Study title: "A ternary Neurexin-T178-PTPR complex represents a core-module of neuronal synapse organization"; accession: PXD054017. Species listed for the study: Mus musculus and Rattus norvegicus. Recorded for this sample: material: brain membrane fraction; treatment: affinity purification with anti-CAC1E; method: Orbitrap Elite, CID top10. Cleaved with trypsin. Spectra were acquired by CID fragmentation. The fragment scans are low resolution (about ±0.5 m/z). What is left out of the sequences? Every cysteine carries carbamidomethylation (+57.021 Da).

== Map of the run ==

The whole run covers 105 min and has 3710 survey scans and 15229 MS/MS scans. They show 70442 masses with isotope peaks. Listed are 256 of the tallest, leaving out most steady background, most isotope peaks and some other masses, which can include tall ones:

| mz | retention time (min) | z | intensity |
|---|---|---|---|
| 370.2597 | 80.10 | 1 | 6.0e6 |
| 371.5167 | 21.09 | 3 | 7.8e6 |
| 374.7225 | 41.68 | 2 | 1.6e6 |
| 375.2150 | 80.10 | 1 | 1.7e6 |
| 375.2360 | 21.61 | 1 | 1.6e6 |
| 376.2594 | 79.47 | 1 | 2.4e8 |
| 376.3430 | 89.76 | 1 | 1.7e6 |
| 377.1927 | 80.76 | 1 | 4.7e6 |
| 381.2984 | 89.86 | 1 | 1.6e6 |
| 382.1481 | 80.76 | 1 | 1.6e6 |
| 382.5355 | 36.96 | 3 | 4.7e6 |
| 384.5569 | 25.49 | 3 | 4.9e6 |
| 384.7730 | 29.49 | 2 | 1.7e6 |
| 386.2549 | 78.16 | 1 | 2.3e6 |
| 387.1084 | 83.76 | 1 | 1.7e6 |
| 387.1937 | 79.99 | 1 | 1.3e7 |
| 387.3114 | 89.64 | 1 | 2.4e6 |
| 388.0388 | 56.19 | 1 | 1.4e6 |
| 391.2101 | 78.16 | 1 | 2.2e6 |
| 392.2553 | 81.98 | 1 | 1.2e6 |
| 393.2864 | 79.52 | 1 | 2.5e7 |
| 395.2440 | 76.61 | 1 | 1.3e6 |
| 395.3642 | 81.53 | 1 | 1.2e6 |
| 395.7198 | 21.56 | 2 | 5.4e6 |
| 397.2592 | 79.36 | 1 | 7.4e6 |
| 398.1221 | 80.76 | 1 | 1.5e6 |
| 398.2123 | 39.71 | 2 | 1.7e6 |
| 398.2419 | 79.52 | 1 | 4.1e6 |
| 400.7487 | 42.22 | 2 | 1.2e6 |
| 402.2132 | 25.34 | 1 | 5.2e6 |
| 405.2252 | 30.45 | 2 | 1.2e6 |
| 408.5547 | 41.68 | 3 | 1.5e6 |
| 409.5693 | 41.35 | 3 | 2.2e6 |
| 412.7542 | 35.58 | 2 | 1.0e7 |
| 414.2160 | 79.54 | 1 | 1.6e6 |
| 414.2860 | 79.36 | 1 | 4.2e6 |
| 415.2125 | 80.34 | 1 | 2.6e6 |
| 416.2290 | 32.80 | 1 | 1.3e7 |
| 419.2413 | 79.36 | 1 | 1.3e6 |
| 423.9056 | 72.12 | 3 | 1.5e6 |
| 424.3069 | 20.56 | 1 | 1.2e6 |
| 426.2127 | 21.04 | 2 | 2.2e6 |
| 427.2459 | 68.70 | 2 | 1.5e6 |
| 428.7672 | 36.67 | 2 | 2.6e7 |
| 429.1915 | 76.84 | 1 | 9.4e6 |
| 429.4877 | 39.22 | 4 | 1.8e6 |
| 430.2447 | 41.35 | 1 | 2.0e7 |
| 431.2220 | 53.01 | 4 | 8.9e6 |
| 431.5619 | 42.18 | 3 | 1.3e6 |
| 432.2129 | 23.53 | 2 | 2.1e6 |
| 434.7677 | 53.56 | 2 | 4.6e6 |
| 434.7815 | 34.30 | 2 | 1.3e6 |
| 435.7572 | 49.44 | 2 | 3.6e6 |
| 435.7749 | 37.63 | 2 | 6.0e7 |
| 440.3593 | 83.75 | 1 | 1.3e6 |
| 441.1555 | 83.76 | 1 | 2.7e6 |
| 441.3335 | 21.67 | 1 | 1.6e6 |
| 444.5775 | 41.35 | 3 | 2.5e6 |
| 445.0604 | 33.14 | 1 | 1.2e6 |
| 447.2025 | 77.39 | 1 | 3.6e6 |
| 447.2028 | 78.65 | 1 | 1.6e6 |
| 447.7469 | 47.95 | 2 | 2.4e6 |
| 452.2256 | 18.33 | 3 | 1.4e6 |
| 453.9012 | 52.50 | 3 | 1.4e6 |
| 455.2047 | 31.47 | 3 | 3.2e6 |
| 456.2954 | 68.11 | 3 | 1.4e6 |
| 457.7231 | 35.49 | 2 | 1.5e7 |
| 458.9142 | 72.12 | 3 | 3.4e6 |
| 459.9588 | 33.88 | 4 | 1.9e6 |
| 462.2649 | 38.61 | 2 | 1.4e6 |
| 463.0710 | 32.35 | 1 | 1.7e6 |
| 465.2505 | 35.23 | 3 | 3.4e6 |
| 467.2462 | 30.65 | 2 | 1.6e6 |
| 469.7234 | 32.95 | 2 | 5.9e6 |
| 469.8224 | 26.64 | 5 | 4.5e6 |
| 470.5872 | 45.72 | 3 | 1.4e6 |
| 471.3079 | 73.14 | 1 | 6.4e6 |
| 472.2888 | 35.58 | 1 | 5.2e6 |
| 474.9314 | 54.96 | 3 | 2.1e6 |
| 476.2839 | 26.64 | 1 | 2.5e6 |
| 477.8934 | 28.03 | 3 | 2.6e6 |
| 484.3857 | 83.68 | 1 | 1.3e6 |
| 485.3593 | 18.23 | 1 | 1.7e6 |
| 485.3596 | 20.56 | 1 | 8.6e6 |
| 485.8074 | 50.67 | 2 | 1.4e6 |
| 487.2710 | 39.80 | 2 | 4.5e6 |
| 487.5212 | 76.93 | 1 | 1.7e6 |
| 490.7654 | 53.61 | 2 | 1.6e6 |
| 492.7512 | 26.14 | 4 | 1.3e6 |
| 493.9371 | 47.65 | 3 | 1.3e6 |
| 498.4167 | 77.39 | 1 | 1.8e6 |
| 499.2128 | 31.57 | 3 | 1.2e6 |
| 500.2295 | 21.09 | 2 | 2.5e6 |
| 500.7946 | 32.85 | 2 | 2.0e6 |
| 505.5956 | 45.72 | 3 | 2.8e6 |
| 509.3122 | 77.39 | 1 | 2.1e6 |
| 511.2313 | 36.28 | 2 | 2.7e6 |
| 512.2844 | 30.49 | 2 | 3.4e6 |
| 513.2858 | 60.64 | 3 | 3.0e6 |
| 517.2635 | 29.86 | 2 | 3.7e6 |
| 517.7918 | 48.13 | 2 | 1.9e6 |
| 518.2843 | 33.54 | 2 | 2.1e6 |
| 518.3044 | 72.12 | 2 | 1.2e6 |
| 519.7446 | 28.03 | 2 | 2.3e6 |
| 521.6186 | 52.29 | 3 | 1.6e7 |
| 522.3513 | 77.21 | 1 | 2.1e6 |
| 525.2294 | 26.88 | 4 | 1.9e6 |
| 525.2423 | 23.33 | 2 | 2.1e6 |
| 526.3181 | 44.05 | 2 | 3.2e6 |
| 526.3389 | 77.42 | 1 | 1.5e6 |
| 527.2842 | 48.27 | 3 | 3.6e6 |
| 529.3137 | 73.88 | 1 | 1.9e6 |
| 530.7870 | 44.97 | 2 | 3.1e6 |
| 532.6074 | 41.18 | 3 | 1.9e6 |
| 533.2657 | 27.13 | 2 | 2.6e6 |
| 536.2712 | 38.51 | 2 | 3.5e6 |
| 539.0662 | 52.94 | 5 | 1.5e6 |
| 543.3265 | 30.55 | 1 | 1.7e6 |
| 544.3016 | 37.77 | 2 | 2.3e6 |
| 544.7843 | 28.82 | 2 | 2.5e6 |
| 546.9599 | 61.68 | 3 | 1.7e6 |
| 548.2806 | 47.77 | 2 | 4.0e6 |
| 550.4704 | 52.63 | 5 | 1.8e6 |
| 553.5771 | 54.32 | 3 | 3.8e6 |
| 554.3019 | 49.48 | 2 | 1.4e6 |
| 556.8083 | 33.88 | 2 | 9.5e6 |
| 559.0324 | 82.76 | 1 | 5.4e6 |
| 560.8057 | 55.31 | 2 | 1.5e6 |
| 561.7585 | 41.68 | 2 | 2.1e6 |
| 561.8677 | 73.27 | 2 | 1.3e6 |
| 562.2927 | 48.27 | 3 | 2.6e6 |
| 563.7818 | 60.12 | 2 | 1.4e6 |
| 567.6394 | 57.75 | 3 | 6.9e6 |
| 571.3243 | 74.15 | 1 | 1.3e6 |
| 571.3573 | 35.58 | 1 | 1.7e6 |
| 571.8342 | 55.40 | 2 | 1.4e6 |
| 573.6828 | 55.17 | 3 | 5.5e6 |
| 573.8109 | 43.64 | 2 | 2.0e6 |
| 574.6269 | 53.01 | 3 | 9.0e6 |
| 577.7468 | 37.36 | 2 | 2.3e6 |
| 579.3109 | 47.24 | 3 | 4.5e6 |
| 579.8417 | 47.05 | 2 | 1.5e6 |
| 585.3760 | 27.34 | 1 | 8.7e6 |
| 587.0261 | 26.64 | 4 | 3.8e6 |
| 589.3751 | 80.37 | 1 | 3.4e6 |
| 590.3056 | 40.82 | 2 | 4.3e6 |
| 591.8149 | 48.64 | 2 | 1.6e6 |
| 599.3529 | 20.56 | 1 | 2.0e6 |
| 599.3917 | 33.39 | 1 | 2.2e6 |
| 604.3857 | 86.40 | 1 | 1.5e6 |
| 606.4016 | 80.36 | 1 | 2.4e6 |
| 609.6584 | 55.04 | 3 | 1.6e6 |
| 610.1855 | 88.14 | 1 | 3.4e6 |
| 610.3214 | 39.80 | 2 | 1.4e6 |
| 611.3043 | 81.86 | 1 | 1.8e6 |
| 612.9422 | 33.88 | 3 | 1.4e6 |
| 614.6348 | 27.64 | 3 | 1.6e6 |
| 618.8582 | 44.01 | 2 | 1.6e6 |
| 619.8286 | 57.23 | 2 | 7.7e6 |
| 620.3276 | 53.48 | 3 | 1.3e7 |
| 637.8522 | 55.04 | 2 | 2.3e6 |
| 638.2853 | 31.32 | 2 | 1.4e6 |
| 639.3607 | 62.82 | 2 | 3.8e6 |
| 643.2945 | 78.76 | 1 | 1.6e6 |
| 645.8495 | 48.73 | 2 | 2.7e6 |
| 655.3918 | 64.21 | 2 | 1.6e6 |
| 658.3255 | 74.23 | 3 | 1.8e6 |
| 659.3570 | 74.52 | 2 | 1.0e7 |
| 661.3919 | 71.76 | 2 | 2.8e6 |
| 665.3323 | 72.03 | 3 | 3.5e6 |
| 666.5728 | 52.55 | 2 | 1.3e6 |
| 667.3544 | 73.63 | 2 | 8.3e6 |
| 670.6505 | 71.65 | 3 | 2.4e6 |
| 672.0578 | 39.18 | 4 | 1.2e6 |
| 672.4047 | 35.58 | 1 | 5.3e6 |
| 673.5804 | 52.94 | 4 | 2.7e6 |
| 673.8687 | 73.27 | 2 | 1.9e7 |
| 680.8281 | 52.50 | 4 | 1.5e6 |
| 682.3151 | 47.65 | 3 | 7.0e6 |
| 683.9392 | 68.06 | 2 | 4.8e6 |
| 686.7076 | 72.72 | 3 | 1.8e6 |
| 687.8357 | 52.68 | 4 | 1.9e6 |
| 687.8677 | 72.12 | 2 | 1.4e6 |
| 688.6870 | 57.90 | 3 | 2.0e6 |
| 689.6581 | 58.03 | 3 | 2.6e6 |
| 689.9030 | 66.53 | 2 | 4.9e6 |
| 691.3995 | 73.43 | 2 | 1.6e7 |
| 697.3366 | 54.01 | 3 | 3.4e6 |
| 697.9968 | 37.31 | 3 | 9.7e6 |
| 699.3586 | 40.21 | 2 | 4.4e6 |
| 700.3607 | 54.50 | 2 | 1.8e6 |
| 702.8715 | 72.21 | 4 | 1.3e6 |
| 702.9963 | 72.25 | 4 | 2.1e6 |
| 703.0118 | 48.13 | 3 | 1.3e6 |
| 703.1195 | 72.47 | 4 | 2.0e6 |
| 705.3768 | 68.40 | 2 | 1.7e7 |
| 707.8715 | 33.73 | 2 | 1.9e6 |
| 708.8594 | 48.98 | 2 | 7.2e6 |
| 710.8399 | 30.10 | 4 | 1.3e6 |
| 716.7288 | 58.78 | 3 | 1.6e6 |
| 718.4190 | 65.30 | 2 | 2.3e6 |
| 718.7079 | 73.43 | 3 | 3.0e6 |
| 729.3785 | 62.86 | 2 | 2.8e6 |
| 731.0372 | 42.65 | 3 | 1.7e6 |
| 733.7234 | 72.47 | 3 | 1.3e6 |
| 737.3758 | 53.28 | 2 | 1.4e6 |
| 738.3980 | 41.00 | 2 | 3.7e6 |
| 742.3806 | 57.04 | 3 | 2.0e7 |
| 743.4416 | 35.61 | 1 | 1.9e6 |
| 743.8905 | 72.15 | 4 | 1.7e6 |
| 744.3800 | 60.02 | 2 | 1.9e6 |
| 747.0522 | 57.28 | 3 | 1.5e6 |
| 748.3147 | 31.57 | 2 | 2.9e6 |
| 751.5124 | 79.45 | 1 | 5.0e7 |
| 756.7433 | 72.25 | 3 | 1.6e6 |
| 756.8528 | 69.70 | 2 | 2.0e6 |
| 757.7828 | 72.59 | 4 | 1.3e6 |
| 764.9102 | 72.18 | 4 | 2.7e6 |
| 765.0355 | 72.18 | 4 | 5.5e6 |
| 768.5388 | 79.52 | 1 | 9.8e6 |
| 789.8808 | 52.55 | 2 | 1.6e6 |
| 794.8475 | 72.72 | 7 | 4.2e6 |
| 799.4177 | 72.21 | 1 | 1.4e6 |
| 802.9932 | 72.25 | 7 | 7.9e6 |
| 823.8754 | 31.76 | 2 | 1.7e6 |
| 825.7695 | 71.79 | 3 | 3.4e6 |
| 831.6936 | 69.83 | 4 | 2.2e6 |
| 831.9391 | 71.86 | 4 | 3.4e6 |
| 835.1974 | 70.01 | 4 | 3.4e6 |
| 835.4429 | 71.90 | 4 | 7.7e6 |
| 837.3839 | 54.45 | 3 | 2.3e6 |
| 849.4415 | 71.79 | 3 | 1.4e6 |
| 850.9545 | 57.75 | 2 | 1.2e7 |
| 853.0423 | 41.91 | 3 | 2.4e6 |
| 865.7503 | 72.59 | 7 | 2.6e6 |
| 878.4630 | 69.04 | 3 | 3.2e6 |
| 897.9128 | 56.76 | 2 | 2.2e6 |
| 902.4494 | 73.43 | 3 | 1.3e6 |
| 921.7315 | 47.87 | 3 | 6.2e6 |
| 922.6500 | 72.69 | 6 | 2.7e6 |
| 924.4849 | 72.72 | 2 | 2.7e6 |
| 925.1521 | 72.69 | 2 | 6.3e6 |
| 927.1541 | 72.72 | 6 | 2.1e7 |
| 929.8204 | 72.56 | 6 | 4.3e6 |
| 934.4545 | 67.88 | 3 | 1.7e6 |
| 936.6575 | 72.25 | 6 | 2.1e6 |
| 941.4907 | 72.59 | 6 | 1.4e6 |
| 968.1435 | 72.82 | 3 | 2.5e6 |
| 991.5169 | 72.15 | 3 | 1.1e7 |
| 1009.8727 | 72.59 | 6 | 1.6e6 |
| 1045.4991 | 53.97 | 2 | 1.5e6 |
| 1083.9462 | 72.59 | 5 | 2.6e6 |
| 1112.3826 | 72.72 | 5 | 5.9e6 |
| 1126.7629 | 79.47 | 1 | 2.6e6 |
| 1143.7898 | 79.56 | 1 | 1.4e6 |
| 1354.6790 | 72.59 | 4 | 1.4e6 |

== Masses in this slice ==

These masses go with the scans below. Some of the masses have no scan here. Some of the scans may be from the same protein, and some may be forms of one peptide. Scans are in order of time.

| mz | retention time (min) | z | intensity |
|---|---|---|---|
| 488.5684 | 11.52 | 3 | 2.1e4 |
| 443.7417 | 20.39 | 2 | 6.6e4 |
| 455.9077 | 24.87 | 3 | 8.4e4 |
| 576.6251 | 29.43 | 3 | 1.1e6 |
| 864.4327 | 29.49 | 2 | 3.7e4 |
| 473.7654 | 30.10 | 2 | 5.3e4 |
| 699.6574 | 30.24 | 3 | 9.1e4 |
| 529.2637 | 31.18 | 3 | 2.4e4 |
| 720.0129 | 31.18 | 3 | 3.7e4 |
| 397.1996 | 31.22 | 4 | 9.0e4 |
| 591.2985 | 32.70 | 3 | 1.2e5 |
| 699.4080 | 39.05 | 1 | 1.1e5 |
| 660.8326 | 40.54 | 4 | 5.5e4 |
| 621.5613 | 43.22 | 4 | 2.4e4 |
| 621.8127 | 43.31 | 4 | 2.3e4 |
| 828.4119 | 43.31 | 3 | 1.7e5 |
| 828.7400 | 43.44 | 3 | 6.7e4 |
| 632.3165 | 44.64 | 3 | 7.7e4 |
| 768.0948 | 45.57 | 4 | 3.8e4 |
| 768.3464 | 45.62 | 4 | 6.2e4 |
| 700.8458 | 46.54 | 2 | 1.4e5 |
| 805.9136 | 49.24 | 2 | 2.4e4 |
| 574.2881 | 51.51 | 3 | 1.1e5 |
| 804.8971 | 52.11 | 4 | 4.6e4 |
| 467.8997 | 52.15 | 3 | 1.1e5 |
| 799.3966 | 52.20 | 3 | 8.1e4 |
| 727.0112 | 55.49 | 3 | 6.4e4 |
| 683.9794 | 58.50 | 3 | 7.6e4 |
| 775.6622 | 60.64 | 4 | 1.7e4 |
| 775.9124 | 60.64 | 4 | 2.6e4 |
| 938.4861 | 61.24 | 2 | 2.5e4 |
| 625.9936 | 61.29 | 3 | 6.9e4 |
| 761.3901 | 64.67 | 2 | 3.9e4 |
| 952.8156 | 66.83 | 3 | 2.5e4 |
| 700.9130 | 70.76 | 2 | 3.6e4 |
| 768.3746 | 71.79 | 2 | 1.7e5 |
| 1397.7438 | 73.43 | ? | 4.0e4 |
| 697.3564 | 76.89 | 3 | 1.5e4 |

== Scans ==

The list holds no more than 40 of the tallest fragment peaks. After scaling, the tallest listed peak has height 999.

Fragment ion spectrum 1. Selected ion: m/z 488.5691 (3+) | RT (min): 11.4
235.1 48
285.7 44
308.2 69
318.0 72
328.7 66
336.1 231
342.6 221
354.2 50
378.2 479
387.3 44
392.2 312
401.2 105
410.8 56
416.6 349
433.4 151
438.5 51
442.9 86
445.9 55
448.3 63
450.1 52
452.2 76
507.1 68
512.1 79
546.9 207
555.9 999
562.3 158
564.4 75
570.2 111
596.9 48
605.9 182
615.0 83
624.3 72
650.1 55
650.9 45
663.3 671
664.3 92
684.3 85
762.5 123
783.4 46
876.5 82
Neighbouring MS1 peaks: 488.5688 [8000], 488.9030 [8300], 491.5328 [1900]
ID: ESHPHNVTENTAK
ID confidence: 0.99
Matched peaks: 555.9 [y10++], 663.3 [y6], 416.6 [b11+++ or y11+++], 392.2 [b7-H2O++], 336.1 [b3-H2O], 342.6 [b6-H2O++], 546.9 [y10-H2O++], 562.3 [y5], 433.4 [y4], 762.5 [y7], 570.2 [b5-H2O], 401.2 [b7++], 664.3 [y6 isotope], 442.9 [b8-H2O++], 684.3 [b6-H2O], 615.0 [b11-H2O++], 876.5 [y8], 564.4 [b10-H2O++], 354.2 [b3], 783.4 [b7-H2O]

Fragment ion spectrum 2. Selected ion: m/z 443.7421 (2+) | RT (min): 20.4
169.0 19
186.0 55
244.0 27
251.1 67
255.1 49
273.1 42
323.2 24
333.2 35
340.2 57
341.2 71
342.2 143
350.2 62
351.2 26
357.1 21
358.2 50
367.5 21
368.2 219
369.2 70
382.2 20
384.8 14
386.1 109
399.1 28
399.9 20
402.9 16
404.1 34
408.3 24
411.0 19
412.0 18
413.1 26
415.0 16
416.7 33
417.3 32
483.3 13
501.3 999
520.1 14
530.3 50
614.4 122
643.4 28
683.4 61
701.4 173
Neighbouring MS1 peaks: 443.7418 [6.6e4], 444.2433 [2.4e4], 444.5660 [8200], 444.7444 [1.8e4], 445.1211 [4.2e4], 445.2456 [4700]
ID: ANSLPAGTR
ID confidence: 0.99
Matched peaks: 501.3 [y5], 368.2 [b4-H2O], 701.4 [y7], 342.2 [y7-H2O++], 614.4 [y6], 386.1 [b4], 251.1 [y5++], 683.4 [y7-H2O], 186.0 [b2], 358.2 [a4], 255.1 [b3-H2O], 273.1 [b3], 333.2 [y3], 404.1 [y4], 408.3 [y8++], 169.0 [b2-NH3]

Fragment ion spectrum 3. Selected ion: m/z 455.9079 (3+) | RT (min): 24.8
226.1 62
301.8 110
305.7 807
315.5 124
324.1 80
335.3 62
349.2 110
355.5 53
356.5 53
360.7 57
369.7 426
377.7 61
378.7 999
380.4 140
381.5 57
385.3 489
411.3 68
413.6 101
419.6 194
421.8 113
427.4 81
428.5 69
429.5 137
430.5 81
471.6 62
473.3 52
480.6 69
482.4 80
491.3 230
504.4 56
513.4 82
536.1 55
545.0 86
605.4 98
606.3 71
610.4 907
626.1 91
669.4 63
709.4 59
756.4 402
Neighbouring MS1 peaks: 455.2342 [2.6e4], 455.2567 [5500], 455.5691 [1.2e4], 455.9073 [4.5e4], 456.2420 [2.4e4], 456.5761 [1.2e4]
ID: GPRPCTSPQPLR
ID confidence: 0.90
Matched peaks: 378.7 [b7++], 610.4 [y5], 305.7 [y5++], 385.3 [y3], 369.7 [b7-H2O++], 756.4 [b7], 491.3 [b9++], 380.4 [a4], 349.2 [y6++], 513.4 [y4], 427.4 [b8++], 482.4 [b9-H2O++], 669.4 [b6], 335.3 [b6++]

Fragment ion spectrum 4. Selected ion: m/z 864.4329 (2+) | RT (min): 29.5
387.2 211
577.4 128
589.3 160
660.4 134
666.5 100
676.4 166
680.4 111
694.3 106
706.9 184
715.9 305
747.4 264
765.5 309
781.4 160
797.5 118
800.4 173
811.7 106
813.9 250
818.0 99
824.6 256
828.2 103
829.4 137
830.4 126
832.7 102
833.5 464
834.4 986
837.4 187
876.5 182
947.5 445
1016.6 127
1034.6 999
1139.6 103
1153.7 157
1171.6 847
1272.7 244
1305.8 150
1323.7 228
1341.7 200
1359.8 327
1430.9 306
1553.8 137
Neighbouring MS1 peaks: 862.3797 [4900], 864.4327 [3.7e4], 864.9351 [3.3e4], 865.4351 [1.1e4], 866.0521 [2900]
ID: TPVASTHSISSATTPDR
ID confidence: 0.99
Matched peaks: 1034.6 [y10], 834.4 [y8], 1171.6 [y11], 947.5 [y9], 1359.8 [y13], 765.5 [y15++], 1430.9 [y14], 715.9 [y14++], 747.4 [y7], 813.9 [y16++], 1272.7 [y12], 1323.7 [b14-H2O], 387.2 [y3], 1341.7 [b14], 706.9 [y14-H2O++], 876.5 [b9-H2O], 676.4 [b7-H2O], 589.3 [y5], 781.4 [b8], 1553.8 [b16], 660.4 [y6], 577.4 [y11-H2O++], 1016.6 [y10-H2O], 680.4 [y13++], 694.3 [b7], 1139.6 [b12], 666.5 [a7]

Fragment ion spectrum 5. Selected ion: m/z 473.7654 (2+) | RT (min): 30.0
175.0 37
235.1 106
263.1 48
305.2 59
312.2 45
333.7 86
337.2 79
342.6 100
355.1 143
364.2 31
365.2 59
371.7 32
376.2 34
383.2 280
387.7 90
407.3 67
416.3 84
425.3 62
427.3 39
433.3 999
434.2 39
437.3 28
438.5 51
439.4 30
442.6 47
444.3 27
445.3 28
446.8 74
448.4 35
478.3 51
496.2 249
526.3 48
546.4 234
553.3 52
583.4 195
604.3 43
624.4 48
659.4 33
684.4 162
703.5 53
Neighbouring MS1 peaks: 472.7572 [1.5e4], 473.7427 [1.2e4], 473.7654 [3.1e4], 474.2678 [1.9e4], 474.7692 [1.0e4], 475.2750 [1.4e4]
ID: EGTLLGASAK
ID confidence: 0.99
Matched peaks: 433.3 [y5], 383.2 [b4-H2O], 496.2 [b5-H2O], 546.4 [y6], 416.3 [y5-NH3], 305.2 [y3], 553.3 [b6-H2O], 624.4 [b7-H2O], 434.2 [y5 isotope], 376.2 [y4], 659.4 [y7]

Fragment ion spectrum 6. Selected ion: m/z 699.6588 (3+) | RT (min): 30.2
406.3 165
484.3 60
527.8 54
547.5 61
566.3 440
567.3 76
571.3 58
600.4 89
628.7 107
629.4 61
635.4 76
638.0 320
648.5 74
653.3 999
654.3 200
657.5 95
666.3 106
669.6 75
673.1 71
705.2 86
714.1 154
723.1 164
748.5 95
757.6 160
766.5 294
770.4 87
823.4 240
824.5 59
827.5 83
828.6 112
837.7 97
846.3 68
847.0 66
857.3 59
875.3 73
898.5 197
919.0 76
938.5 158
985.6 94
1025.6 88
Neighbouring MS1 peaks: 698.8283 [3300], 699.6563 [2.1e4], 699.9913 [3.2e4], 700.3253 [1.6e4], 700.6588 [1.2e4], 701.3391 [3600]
ID: KPSLNSEAASSSDGLSCGSSR
ID confidence: 0.99
Matched peaks: 653.3 [y6], 566.3 [y5], 638.0 [b13++], 766.5 [y7 or b16++], 823.4 [y8], 654.3 [y6 isotope], 898.5 [b9], 406.3 [y4], 723.1 [b15++], 757.6 [b16-H2O++], 938.5 [y9], 714.1 [b15-H2O++], 666.3 [b14++], 657.5 [b14-H2O++], 985.6 [b10], 600.4 [y12++], 1025.6 [y10], 770.4 [y16-H2O++], 827.5 [b8], 567.3 [y5 isotope], 846.3 [b17++], 484.3 [b10-H2O++], 824.5 [y8 isotope], 571.3 [b12-H2O++]

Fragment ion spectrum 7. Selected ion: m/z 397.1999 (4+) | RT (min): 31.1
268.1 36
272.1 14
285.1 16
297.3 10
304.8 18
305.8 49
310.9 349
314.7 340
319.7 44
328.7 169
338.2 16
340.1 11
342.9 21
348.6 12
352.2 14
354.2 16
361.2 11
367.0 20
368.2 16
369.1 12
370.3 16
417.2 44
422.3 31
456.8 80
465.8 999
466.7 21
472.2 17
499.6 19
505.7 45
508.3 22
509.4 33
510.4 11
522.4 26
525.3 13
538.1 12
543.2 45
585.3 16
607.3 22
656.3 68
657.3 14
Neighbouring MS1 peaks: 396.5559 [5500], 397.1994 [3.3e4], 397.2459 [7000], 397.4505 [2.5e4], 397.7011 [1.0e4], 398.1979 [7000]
ID: AGREELPSAHESFR
ID confidence: 0.99
Matched peaks: 465.8 [y8++], 310.9 [y8+++], 328.7 [b6++], 656.3 [b6], 543.2 [b5], 417.2 [y7++], 268.1 [b3-NH3], 522.4 [y9++], 657.3 [b6 isotope]

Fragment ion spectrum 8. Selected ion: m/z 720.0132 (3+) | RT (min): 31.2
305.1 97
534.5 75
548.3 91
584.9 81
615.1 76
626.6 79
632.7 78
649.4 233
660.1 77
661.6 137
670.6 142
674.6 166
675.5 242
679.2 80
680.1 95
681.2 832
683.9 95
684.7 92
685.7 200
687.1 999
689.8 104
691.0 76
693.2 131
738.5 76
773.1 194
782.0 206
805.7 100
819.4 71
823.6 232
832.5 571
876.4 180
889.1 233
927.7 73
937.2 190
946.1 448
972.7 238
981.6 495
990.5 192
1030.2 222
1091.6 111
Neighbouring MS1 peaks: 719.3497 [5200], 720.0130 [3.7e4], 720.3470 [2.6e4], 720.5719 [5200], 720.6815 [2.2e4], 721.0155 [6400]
ID: VPANLTSSCHTNGVATAGDSAK
ID confidence: 0.99
Matched peaks: 687.1 [y21+++], 832.5 [y17++], 981.6 [y20++], 946.1 [y19++], 649.4 [y7], 889.1 [y18++], 823.6 [y17-H2O++], 1030.2 [y21++], 782.0 [y16++], 773.1 [y16-H2O++], 990.5 [y11], 876.4 [y10], 670.6 [b13++], 661.6 [b13-H2O++], 1091.6 [y12], 305.1 [y3], 548.3 [y6], 584.9 [b11++], 632.7 [b12-H2O++], 738.5 [y15++], 615.1 [y13++], 534.5 [b10++], 927.7 [b19++], 819.4 [y9]

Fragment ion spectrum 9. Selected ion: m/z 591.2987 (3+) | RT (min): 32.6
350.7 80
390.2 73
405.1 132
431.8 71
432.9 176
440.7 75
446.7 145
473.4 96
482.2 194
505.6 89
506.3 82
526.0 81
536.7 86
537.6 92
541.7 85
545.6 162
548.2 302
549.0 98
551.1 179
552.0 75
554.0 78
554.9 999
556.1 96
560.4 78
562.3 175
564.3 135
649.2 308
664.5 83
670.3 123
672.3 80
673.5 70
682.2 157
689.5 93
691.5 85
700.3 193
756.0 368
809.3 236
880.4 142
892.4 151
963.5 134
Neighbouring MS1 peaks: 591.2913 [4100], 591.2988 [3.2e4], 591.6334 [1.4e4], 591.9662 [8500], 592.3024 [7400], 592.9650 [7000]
ID: GLQKPASPLACTDGNSR
ID confidence: 0.99
Matched peaks: 756.0 [b15++], 649.2 [y6], 548.2 [y5], 809.3 [y7], 482.2 [b10++], 562.3 [b11++], 545.6 [y10++], 682.2 [b7], 892.4 [b9], 446.7 [b9++], 880.4 [y8], 963.5 [b10], 405.1 [y7++], 670.3 [b13++], 473.4 [b10-H2O++], 506.3 [b5-H2O], 440.7 [y8++], 390.2 [b8++], 431.8 [y8-H2O++]

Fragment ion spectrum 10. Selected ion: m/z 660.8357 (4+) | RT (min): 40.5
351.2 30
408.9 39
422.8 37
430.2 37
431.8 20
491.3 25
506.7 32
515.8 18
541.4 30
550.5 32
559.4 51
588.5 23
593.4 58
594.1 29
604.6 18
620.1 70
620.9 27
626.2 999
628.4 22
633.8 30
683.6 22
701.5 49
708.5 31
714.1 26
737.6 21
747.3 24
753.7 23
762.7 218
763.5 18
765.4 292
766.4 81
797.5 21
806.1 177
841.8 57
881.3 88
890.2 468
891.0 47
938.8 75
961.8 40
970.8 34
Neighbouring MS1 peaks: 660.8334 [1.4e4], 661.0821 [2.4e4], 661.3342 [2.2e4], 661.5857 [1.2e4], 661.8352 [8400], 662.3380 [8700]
ID: RTATYN(+0.98)GPPASPSLSHEATPLSQTR
ID confidence: 0.95
Matched peaks: 626.2 [y18+++], 890.2 [y17++], 765.4 [b7], 762.7 [y14++], 806.1 [y15++], 881.3 [y17-H2O++], 766.4 [b7 isotope], 938.8 [y18++], 593.4 [b5], 841.8 [y16++], 559.4 [b11++], 701.5 [y6], 430.2 [b4], 708.5 [b6], 714.1 [y13++], 491.3 [y4]

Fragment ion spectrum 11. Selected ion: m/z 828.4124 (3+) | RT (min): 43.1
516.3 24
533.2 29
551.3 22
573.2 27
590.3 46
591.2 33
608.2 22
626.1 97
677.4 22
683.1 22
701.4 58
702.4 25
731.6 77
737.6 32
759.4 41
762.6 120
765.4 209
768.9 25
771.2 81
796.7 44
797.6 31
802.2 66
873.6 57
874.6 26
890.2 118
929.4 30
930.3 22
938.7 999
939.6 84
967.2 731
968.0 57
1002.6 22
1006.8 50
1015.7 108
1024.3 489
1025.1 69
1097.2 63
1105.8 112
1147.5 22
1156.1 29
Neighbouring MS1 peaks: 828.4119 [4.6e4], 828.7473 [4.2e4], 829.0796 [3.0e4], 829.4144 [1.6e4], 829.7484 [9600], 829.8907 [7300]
Compared with scan 10, the neutral mass is about 157.10 Da lighter. The peaks in common include that scan's y6, y14++, y17++, y18++ and y18+++. Shifted by that mass: that scan's b6 to 551.3 (b5 here), b7 to 608.2 (b6 here).
ID: TATYNGPPASPSLSHEATPLSQTR
ID confidence: 0.90
Matched peaks: 938.7 [y18++], 967.2 [y19++], 1024.3 [y20++], 762.6 [y14++], 890.2 [y17++], 1105.8 [y21++], 626.1 [y18+++], 771.2 [y22+++], 701.4 [y6], 590.3 [b6-H2O], 533.2 [b5-H2O], 1156.1 [y22++], 702.4 [y6 isotope], 1002.6 [y9], 551.3 [b5], 608.2 [b6]

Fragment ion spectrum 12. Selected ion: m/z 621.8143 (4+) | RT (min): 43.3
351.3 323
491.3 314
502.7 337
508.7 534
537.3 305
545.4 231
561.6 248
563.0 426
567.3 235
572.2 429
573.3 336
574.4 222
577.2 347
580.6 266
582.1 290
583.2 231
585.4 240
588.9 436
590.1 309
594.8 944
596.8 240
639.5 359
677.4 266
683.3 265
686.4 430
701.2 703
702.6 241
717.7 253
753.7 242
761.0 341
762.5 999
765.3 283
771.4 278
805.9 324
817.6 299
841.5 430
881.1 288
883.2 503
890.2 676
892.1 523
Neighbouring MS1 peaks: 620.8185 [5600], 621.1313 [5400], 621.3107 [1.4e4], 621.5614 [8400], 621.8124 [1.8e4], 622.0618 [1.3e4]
ID: TATYNGPPASPSLSHEATPLSQTR with an M+1 precursor
ID confidence: 0.85
Matched peaks: 762.5 [y14++], 701.2 [y6], 890.2 [y17++], 892.1 [b18++], 841.5 [y16++ or b17++], 805.9 [y15++ or b16++], 491.3 [y4], 881.1 [y17-H2O++], 771.4 [y22+++], 683.3 [y20+++ or y6-H2O]

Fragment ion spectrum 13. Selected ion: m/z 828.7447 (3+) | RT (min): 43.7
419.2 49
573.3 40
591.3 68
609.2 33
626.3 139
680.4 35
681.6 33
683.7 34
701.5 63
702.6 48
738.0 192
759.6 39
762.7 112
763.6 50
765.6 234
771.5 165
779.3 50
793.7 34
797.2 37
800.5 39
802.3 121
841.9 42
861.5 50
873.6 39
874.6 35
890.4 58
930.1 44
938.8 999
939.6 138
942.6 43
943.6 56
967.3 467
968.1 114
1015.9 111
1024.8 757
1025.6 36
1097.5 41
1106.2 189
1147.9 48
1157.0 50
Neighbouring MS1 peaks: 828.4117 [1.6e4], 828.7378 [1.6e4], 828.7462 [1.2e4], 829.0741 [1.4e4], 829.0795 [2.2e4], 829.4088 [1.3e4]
Against scan 11, the neutral mass is about 1.00 Da heavier. Shared peaks include that scan's y6, y14++, y18++, y18+++, y19++, y20++, y21++ and y22+++.
ID: TATYN(+0.98)GPPASPSLSHEATPLSQTR
ID confidence: 0.80
Matched peaks: 938.8 [y18++], 1024.8 [y20++], 967.3 [y19++], 765.6 [y22-H2O+++], 738.0 [y21+++], 1106.2 [y21++], 771.5 [y22+++], 626.3 [y18+++], 802.3 [y7], 762.7 [y14++], 1015.9 [y20-H2O++ or y20-NH3++], 591.3 [b6-H2O], 701.5 [y6], 419.2 [b4-H2O], 573.3 [b12++], 873.6 [y8], 609.2 [b6]

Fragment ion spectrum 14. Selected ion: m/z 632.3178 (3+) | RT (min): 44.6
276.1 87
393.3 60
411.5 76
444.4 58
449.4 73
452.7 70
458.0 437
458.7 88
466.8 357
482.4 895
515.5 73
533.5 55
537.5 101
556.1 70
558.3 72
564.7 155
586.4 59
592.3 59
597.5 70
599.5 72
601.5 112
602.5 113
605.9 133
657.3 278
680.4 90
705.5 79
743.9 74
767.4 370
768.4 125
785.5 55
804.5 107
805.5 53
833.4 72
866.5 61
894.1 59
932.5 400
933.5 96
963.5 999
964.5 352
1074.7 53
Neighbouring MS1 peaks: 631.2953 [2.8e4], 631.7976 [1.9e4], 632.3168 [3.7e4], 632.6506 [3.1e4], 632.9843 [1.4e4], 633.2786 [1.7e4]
ID: VDRNTAFQPVSFQEEK
ID confidence: 0.99
Matched peaks: 963.5 [y8], 482.4 [y8++], 458.0 [b8-H2O++], 932.5 [b8], 767.4 [y6], 466.8 [b8++], 964.5 [y8 isotope], 657.3 [b6], 564.7 [b10++], 768.4 [y6 isotope], 804.5 [b7], 537.5 [y9-H2O++], 933.5 [b8 isotope], 680.4 [y5], 276.1 [y2], 515.5 [b9++], 558.3 [a5], 866.5 [y7], 586.4 [b5], 805.5 [b7 isotope]

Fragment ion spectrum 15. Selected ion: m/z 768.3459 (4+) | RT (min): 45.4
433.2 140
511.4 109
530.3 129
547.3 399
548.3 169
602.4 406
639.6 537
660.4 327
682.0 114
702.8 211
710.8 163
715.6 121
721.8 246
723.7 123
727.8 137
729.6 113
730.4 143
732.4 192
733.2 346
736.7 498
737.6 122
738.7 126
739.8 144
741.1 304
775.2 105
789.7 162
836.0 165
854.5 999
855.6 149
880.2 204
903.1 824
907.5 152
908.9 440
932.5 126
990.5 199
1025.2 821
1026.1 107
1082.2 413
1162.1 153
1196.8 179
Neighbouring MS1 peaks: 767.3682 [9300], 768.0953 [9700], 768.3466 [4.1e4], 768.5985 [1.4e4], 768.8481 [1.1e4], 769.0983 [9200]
ID: LNLSHSETNVCAHDEPPFNCSLNSGNR with an M+1 precursor
ID confidence: 0.95
Matched peaks: 854.5 [b15++], 903.1 [b16++], 1025.2 [b18++], 908.9 [b24+++], 1082.2 [b19++], 602.4 [b16+++], 547.3 [y5], 660.4 [y6], 880.2 [b23+++], 732.4 [b13++], 1196.8 [b21-H2O++], 548.3 [y5 isotope], 836.0 [y22+++ or b22-H2O+++], 1162.1 [b20++], 907.5 [y8], 730.4 [y7-NH3 or y19+++], 433.2 [y4], 530.3 [y5-NH3], 682.0 [y12++], 511.4 [y9++], 775.2 [b20+++]

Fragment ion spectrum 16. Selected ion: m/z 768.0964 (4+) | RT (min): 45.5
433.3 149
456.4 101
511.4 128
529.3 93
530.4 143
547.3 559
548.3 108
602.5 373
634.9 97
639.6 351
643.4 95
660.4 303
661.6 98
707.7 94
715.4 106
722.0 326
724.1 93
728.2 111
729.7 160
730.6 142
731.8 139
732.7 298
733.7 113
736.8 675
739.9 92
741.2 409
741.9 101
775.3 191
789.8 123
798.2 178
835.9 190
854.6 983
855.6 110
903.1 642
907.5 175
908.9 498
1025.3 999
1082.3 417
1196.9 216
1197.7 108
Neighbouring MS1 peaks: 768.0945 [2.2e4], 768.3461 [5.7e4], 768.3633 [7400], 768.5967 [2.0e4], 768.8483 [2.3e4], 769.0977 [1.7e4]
ID: LNLSHSETNVCAHDEPPFNCSLNSGNR
ID confidence: 0.99
Matched peaks: 1025.3 [b18++], 854.6 [b15++], 903.1 [b16++], 547.3 [y5], 908.9 [b24+++], 1082.3 [b19++], 602.5 [b16+++], 722.0 [b19+++], 660.4 [y6], 732.7 [b13++], 775.3 [b20+++], 835.9 [y22+++ or b22-H2O+++], 907.5 [y8], 433.3 [y4], 530.4 [y5-NH3], 511.4 [y9++], 789.8 [b14++], 548.3 [y5 isotope], 661.6 [y6 isotope], 634.9 [b17+++], 643.4 [y6-NH3], 529.3 [y5-H2O]

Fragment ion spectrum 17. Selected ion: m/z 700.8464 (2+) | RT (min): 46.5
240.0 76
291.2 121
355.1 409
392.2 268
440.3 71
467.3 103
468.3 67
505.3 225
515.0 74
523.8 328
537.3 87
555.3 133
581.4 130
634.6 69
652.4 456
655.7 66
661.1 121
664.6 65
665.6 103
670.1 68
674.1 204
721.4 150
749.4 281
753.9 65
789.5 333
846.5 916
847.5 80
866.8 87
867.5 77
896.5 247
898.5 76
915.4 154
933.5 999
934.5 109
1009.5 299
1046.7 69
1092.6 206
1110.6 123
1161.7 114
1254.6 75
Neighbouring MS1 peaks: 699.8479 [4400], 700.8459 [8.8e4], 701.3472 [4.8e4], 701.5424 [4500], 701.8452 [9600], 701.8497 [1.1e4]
ID: (-17.03)-QQDLSGHFLTSGK
ID confidence: 0.99
Matched peaks: 933.5 [y9], 846.5 [y8], 652.4 [y6], 355.1 [b3], 789.5 [y7], 523.8 [y10++], 1009.5 [b9], 749.4 [b7], 392.2 [y4], 896.5 [b8], 505.3 [y5], 1092.6 [b10-H2O], 915.4 [y9-H2O], 721.4 [a7], 555.3 [b5], 581.4 [y11++], 1110.6 [b10], 291.2 [y3], 1161.7 [y11], 934.5 [y9 isotope], 467.3 [y9++], 537.3 [b5-H2O], 847.5 [y8 isotope], 240.0 [b2], 1254.6 [b12], 515.0 [y10-H2O++], 440.3 [a4], 1046.7 [y10]

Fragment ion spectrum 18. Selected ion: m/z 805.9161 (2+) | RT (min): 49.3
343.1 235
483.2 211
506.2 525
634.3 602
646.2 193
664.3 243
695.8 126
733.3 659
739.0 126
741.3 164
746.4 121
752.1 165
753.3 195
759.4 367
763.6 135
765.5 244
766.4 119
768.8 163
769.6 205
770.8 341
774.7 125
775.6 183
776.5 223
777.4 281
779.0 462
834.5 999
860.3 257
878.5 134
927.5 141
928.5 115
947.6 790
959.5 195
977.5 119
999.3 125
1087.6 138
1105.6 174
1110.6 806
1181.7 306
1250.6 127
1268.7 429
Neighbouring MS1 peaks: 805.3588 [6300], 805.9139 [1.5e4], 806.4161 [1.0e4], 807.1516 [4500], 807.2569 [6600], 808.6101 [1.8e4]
ID: SPSASAYLTVQYPAR
ID confidence: 0.99
Matched peaks: 834.5 [y7], 1110.6 [y9], 947.6 [y8], 733.3 [y6], 634.3 [y5], 506.2 [y4], 1268.7 [y11], 759.4 [b8-H2O], 1181.7 [y10], 777.4 [b8], 860.3 [b9-H2O], 664.3 [b7], 343.1 [b4 or y3], 483.2 [b6-H2O], 959.5 [b10-H2O], 1105.6 [b11], 1087.6 [b11-H2O], 878.5 [b9], 1250.6 [b12-H2O], 977.5 [b10]

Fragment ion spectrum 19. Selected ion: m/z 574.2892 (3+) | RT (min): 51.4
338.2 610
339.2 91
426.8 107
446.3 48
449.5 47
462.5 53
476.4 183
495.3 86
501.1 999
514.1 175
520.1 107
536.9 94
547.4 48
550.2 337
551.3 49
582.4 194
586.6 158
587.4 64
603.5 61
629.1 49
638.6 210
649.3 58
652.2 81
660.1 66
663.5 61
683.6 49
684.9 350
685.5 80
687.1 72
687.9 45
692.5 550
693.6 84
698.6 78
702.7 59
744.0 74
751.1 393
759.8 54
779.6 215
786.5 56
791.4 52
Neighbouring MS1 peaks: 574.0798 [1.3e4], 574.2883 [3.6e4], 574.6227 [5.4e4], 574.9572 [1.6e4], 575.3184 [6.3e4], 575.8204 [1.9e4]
ID: YGPQFTLQHVPDYR
ID confidence: 0.99
Matched peaks: 501.1 [y12+++], 338.2 [y2], 692.5 [b12++], 751.1 [y12++], 550.2 [y4], 779.6 [y13++], 638.6 [y10++], 514.1 [y8++ or y13-H2O+++], 586.6 [b10++], 520.1 [y13+++], 536.9 [b9++], 649.3 [y5], 786.5 [y6], 551.3 [y4 isotope], 446.3 [b4]

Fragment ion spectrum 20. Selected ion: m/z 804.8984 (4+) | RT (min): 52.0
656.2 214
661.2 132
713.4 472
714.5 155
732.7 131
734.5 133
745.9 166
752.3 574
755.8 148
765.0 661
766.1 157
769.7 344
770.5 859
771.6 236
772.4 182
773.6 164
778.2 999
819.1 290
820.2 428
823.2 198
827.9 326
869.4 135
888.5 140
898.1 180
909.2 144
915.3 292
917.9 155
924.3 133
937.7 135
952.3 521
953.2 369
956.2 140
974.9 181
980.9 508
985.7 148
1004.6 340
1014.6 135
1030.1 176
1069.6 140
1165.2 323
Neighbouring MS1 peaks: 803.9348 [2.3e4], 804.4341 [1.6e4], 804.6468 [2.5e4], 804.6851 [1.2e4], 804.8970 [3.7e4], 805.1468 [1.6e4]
ID: SSPGGSPVSPAPPLTDHSDGNTGGSSVGPQLLSR with an M+1 precursor
ID confidence: 0.90
Matched peaks: 770.5 [y7], 765.0 [y23+++], 713.4 [y6], 1165.2 [b26-H2O++], 771.6 [y7 isotope], 1030.1 [b22++], 714.5 [y6 isotope], 869.4 [y8], 924.3 [b11], 732.7 [y22+++]

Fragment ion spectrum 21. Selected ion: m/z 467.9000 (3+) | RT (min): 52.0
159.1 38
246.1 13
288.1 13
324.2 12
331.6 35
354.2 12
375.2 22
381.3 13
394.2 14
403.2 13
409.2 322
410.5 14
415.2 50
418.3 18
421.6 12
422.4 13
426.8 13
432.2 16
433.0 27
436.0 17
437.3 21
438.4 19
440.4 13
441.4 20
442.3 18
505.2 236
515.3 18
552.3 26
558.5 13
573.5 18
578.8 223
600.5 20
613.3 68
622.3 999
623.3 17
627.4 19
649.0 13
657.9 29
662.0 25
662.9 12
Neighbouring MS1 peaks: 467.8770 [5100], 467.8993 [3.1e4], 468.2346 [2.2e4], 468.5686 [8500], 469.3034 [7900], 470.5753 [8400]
ID: SASFAFEFPKDR
ID confidence: 0.99
Matched peaks: 622.3 [y10++], 505.2 [y8++], 578.8 [y9++], 613.3 [y10-H2O++], 415.2 [y10+++], 159.1 [b2], 657.9 [y11++], 375.2 [b4-H2O]

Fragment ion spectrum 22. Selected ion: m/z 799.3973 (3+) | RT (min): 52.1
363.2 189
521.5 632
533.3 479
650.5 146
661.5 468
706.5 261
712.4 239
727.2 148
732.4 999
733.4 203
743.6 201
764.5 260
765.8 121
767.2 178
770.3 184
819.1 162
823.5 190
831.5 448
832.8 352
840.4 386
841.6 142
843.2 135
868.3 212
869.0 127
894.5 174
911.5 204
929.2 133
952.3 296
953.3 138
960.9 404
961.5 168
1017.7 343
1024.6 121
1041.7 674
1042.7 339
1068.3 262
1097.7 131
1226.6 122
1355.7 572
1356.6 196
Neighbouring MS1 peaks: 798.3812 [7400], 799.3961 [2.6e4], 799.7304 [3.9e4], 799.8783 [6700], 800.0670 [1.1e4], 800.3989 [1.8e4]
ID: GPSNQDLQAGEEEPLVAQGLTSR
ID confidence: 0.99
Matched peaks: 732.4 [y7], 1041.7 [y10], 521.5 [y10++], 1355.7 [b13], 533.3 [y5], 661.5 [y6], 831.5 [y8], 960.9 [b19++], 840.4 [b8], 832.8 [b16++], 1017.7 [b20++], 1042.7 [y10 isotope], 1068.3 [b21++], 712.4 [b7], 868.3 [b17++], 911.5 [b9], 733.4 [y7 isotope], 743.6 [y14++], 1356.6 [b13 isotope], 363.2 [y3], 727.2 [b14++], 650.5 [y12++], 841.6 [b8 isotope], 843.2 [y16++], 1226.6 [b12], 1024.6 [y10-NH3]

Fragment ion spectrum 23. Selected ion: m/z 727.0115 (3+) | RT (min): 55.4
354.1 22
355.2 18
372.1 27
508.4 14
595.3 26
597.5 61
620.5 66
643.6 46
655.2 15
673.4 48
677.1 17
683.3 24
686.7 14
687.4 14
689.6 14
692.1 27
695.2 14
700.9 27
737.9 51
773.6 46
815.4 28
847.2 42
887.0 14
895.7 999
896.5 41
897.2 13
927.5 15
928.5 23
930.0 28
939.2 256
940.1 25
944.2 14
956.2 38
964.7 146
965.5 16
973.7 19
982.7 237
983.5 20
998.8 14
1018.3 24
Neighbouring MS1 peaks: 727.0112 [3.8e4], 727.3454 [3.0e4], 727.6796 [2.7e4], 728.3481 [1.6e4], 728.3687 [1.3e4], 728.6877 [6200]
ID: SGASSPFAPHLENDYCSLVK
ID confidence: 0.90
Matched peaks: 895.7 [y15++], 939.2 [y16++], 982.7 [y17++], 597.5 [y15+++], 737.9 [y12++], 773.6 [y13++], 847.2 [y14++], 930.0 [y16-H2O++], 372.1 [b5-H2O], 1018.3 [y18++]

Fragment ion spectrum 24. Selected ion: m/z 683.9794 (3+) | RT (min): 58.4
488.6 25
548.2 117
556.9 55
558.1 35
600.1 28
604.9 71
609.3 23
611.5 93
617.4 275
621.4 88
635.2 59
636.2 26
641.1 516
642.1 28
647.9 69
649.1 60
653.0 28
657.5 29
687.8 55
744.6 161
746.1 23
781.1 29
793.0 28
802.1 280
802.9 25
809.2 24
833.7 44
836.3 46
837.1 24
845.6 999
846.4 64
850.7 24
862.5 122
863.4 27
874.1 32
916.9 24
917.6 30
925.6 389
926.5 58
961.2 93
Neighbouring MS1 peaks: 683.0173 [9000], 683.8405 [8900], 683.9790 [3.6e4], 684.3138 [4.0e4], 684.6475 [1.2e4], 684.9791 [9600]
ID: (+42.01)-SACSDFVEHIWKPGSCK
ID confidence: 0.99
Matched peaks: 845.6 [y14++], 641.1 [y16+++], 925.6 [y15++], 802.1 [y13++], 617.4 [y15+++], 744.6 [y12++], 862.5 [y7], 548.2 [y5], 961.2 [y16++], 621.4 [y10++], 556.9 [y9++], 687.8 [b11++], 863.4 [y7 isotope], 809.2 [b7]

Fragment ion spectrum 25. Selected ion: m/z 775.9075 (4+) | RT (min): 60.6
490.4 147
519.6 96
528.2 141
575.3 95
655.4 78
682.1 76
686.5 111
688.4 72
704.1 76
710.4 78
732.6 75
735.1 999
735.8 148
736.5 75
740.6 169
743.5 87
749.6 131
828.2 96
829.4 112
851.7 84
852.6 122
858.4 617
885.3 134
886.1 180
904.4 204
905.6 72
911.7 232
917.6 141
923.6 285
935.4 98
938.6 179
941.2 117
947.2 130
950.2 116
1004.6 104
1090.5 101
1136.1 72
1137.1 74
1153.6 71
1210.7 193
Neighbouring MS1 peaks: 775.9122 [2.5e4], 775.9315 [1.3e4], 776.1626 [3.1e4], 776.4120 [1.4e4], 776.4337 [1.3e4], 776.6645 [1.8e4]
ID: LFAPVPFPSGSTEDVSPGGGPAQ(+0.98)PPPLPQKK
ID confidence: 0.30
Next best: LFAPVPFPSGSTEDVSPGGGPAQPPPLPQKK with an M+1 precursor (confidence 0.15); LFAPVPFPSGSTEDVSPGGGPAQPPPLPQ(+0.98)KK (confidence 0.15)
Matched peaks for the first candidate: 735.1 [y15++], 858.4 [y26+++], 904.4 [y8], 886.1 [y18++], 938.6 [b9-H2O], 528.2 [b5], 710.4 [y6], 905.6 [y8 isotope]

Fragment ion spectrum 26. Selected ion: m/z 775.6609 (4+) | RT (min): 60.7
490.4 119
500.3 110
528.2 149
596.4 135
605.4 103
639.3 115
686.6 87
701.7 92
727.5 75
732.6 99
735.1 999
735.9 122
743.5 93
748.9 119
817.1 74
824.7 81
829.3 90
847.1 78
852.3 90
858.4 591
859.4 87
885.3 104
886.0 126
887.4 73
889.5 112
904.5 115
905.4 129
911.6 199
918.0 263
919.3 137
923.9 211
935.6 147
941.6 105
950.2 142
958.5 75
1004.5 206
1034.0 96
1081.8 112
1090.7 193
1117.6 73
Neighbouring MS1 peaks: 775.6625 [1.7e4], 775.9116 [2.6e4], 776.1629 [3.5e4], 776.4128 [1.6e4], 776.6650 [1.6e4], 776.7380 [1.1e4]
ID: LFAPVPFPSGSTEDVSPGGGPAQPPPLPQKK
ID confidence: 0.90
Matched peaks: 735.1 [y15++], 858.4 [y26+++], 528.2 [b5], 950.2 [y19++], 886.0 [y18++], 490.4 [y15+++], 904.5 [y8], 500.3 [y4], 686.6 [y14++], 887.4 [y8-NH3]

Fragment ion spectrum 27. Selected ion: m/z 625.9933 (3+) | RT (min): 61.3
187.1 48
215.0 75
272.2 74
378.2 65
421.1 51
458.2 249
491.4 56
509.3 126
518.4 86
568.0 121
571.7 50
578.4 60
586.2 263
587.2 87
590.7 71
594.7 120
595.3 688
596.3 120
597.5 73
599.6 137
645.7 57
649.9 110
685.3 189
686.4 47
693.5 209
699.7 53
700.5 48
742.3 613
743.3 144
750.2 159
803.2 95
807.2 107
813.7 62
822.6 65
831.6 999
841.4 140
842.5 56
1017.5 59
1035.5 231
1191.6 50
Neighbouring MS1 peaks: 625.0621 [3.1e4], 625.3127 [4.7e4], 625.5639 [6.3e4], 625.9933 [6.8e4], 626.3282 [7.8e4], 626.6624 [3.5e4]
ID: TIYLSSPDSAVGVQWPR
ID confidence: 0.99
Matched peaks: 831.6 [y15++], 742.3 [y6], 586.2 [y4], 458.2 [y3], 1035.5 [b10], 693.5 [y13++], 685.3 [y5], 750.2 [y14++], 743.3 [y6 isotope], 841.4 [y7], 509.3 [b10-H2O++], 568.0 [b11++], 649.9 [y12++], 803.2 [b15++], 587.2 [y4 isotope], 518.4 [b10++], 215.0 [b2], 272.2 [y2], 378.2 [b3], 822.6 [y15-H2O++], 578.4 [b5], 1017.5 [b10-H2O], 645.7 [b13++], 421.1 [y7++], 1191.6 [b12], 187.1 [a2], 686.4 [y5 isotope]

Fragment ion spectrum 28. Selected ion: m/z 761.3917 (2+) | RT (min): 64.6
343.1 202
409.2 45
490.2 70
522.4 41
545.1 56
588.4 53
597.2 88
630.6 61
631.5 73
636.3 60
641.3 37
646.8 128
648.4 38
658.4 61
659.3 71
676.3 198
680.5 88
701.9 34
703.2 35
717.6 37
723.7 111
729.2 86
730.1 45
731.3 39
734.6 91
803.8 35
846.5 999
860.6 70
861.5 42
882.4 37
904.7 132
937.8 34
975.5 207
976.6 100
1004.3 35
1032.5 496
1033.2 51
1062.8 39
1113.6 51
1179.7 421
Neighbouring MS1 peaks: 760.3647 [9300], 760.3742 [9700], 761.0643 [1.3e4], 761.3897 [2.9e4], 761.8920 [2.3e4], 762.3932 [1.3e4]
ID: NDIFGEPLNLYAR
ID confidence: 0.99
Matched peaks: 846.5 [y7], 1032.5 [y9], 1179.7 [y10], 975.5 [y8], 343.1 [b3], 676.3 [b6], 646.8 [y11++], 976.6 [y8 isotope], 659.3 [b6-NH3], 490.2 [b4], 658.4 [b6-H2O], 636.3 [y5], 1113.6 [b10], 409.2 [y3], 522.4 [y4], 648.4 [a6]

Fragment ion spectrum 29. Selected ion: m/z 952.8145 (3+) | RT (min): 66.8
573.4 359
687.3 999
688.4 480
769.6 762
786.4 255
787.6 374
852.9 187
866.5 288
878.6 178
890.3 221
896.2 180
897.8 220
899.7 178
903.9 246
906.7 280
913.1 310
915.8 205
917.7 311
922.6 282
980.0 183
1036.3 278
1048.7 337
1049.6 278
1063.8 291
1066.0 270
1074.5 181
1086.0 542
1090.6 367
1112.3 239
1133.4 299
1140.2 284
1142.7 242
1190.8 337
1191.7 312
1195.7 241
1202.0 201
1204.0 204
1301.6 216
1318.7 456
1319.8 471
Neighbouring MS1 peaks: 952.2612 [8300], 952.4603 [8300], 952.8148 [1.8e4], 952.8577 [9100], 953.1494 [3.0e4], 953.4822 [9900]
ID: LTYSIVGSQ(+0.98)IQGAPASSFVYVNPEDGR
ID confidence: 0.45
Next best: LTYSIVGSQIQ(+0.98)GAPASSFVYVNPEDGR (confidence 0.30); LTYSIVGSQIQGAPASSFVYVNPEDGR with an M+1 precursor (confidence 0.05)
Matched peaks for the first candidate: 687.3 [y6], 769.6 [y14++], 1086.0 [b21++], 688.4 [y6 isotope], 1319.8 [b13], 1090.6 [y21++], 573.4 [y5], 1048.7 [y9], 1140.2 [y22++], 1049.6 [y9 isotope], 1036.3 [b20++], 786.4 [y7], 1142.7 [b22++], 1195.7 [y10], 897.8 [y17++], 896.2 [b18-H2O++]

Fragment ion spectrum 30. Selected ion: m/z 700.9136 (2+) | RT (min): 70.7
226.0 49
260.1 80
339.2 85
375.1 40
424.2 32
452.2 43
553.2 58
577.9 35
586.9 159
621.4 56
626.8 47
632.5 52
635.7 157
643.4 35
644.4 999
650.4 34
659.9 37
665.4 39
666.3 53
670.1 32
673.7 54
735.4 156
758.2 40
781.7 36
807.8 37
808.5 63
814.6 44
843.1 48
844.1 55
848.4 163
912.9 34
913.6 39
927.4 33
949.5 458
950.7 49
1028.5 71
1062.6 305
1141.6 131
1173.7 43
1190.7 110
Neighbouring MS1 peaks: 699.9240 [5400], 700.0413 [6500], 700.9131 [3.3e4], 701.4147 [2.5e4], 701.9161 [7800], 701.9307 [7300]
ID: IPQITLNFVDLK
ID confidence: 0.99
Matched peaks: 644.4 [y11++], 949.5 [y8], 1062.6 [y9], 848.4 [y7], 586.9 [y10-H2O++], 735.4 [y6], 1141.6 [b10], 1190.7 [y10], 339.2 [b3], 260.1 [y2], 553.2 [b5], 621.4 [y5], 666.3 [b6], 950.7 [y8 isotope], 452.2 [b4], 1173.7 [y10-NH3], 375.1 [y3], 927.4 [b8], 424.2 [a4]

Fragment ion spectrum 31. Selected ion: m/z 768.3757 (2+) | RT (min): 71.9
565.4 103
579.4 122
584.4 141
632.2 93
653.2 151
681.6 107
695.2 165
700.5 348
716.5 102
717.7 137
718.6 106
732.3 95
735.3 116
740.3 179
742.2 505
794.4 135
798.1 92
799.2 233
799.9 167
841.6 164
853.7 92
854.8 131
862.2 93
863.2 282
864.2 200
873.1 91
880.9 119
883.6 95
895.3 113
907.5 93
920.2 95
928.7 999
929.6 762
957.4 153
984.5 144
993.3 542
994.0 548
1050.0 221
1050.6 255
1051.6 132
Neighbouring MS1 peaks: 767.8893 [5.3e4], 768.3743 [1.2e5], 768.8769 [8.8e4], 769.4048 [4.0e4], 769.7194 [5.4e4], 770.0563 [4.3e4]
ID: (-17.03)-QEDEPIVYLGSFR
ID confidence: 0.90
Matched peaks: 742.2 [y6], 695.2 [b6], 841.6 [y7], 957.4 [b8], 794.4 [b7], 579.4 [y5]

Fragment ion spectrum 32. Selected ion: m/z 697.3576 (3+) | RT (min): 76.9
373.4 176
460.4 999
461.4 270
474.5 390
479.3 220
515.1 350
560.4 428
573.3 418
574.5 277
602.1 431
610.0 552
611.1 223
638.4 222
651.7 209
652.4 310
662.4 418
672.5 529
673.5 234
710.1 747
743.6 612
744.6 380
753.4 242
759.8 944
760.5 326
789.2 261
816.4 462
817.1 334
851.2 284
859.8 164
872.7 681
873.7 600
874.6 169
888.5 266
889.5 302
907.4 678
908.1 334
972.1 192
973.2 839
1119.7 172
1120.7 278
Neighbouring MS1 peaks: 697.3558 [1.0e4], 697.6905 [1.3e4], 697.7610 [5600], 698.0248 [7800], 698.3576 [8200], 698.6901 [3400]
ID: ECGAEELVCAVEAVISLLK
ID confidence: 0.99
Matched peaks: 460.4 [y4], 759.8 [b14++], 710.1 [b13++], 872.7 [y8 or y16++], 743.6 [y7], 610.0 [b11++], 672.5 [y6], 816.4 [b15++], 602.1 [y11++], 560.4 [b10++], 573.3 [y5], 744.6 [y7 isotope], 461.4 [y4 isotope], 888.5 [b8], 789.2 [b7], 673.5 [y6 isotope], 651.7 [y12++], 373.4 [y3], 1119.7 [b10], 859.8 [b16++]

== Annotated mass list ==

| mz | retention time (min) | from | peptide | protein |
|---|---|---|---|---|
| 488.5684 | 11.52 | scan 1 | ESHPHNVTENTAK | Prag1 |
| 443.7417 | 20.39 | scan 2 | ANSLPAGTR | Prag1 |
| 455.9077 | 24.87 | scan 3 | GPRPCTSPQPLR | Prag1 |
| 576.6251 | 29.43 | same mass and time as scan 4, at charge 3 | TPVASTHSISSATTPDR | Mark3 |
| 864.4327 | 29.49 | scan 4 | TPVASTHSISSATTPDR | Mark3 |
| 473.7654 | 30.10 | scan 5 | EGTLLGASAK | Igsf9b |
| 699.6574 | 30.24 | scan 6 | KPSLNSEAASSSDGLSCGSSR | Prag1 |
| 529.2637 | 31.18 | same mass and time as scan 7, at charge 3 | AGREELPSAHESFR | Prag1 |
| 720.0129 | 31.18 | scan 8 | VPANLTSSCHTNGVATAGDSAK | Prag1 |
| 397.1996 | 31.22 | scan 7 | AGREELPSAHESFR | Prag1 |
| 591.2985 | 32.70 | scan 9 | GLQKPASPLACTDGNSR | Prag1 |
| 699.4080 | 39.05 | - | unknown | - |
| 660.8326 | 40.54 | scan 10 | RTATYN(+0.98)GPPASPSLSHEATPLSQTR | Mark3 |
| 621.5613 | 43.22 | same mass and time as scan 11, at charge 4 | TATYNGPPASPSLSHEATPLSQTR | Mark3 |
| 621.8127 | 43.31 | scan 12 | TATYNGPPASPSLSHEATPLSQTR with an M+1 precursor | Mark3 |
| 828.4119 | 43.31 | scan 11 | TATYNGPPASPSLSHEATPLSQTR | Mark3 |
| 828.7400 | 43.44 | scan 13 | TATYN(+0.98)GPPASPSLSHEATPLSQTR (uncertain) | Mark3, if the peptide is right |
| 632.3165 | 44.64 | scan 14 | VDRNTAFQPVSFQEEK | Prag1 |
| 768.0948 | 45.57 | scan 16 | LNLSHSETNVCAHDEPPFNCSLNSGNR | Prag1 |
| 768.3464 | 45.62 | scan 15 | LNLSHSETNVCAHDEPPFNCSLNSGNR with an M+1 precursor | Prag1 |
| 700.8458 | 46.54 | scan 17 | (-17.03)-QQDLSGHFLTSGK | Prag1 |
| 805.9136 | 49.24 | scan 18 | SPSASAYLTVQYPAR | Igsf9b |
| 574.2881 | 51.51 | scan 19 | YGPQFTLQHVPDYR | Pcdhgc5 |
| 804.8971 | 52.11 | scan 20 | SSPGGSPVSPAPPLTDHSDGNTGGSSVGPQLLSR with an M+1 precursor | Prag1 |
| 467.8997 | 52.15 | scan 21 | SASFAFEFPKDR | Prag1 |
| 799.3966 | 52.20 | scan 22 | GPSNQDLQAGEEEPLVAQGLTSR | Prag1 |
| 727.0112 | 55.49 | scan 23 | SGASSPFAPHLENDYCSLVK | Prag1 |
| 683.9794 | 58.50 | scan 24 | (+42.01)-SACSDFVEHIWKPGSCK | Prag1 |
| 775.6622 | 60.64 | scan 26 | LFAPVPFPSGSTEDVSPGGGPAQPPPLPQKK | Prag1 |
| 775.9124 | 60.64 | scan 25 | LFAPVPFPSGSTEDVSPGGGPAQ(+0.98)PPPLPQKK (only a guess) | Prag1, if the peptide is right |
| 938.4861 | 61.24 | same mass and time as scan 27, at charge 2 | TIYLSSPDSAVGVQWPR | Prag1 |
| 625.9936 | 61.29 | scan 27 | TIYLSSPDSAVGVQWPR | Prag1 |
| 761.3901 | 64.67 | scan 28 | NDIFGEPLNLYAR | Kcnh2 |
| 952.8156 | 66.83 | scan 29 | LTYSIVGSQ(+0.98)IQGAPASSFVYVNPEDGR (only a guess) | Pcdhgc5, if the peptide is right |
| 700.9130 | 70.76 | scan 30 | IPQITLNFVDLK | Kcnh2 |
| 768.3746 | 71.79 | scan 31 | (-17.03)-QEDEPIVYLGSFR | Prag1 |
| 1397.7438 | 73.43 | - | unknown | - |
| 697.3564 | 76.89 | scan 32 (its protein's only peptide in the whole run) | ECGAEELVCAVEAVISLLK | Unc79 (rests on one peptide) |

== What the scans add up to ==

- Scans 1, 2, 3, 6, 7, 8, 9, 14, 15, 16, 17, 20, 21, 22, 23, 24, 26, 27 and 31: 18 peptides of Inactive tyrosine-protein kinase PRAG1 (Prag1, Q571I4, Mus musculus). These scans cover residues 2-18, 38-46, 112-141, 158-187, 203-214, 308-348, 355-367, 467-519, 531-586, 669-680, 765-795 and 823-849 of its 1373 residues. Scan 25 may belong here too.
- Scans 4, 10, 11 and 12: 3 peptides of MAP/microtubule affinity-regulating kinase 3 (Mark3, Q03141, Mus musculus). These scans cover residues 536-552 and 573-597 of its 753 residues. Scan 13 may belong here too.
- Scans 5 and 18: 2 peptides of Protein turtle homolog B (Igsf9b, E9PZ19, Mus musculus). These scans cover residues 176-185 and 312-326 of its 1328 residues.
- Scans 28 and 30: 2 peptides of Voltage-gated inwardly rectifying potassium channel KCNH2 (Kcnh2, O35219, Mus musculus). These scans cover residues 335-346 and 804-816 of its 1162 residues.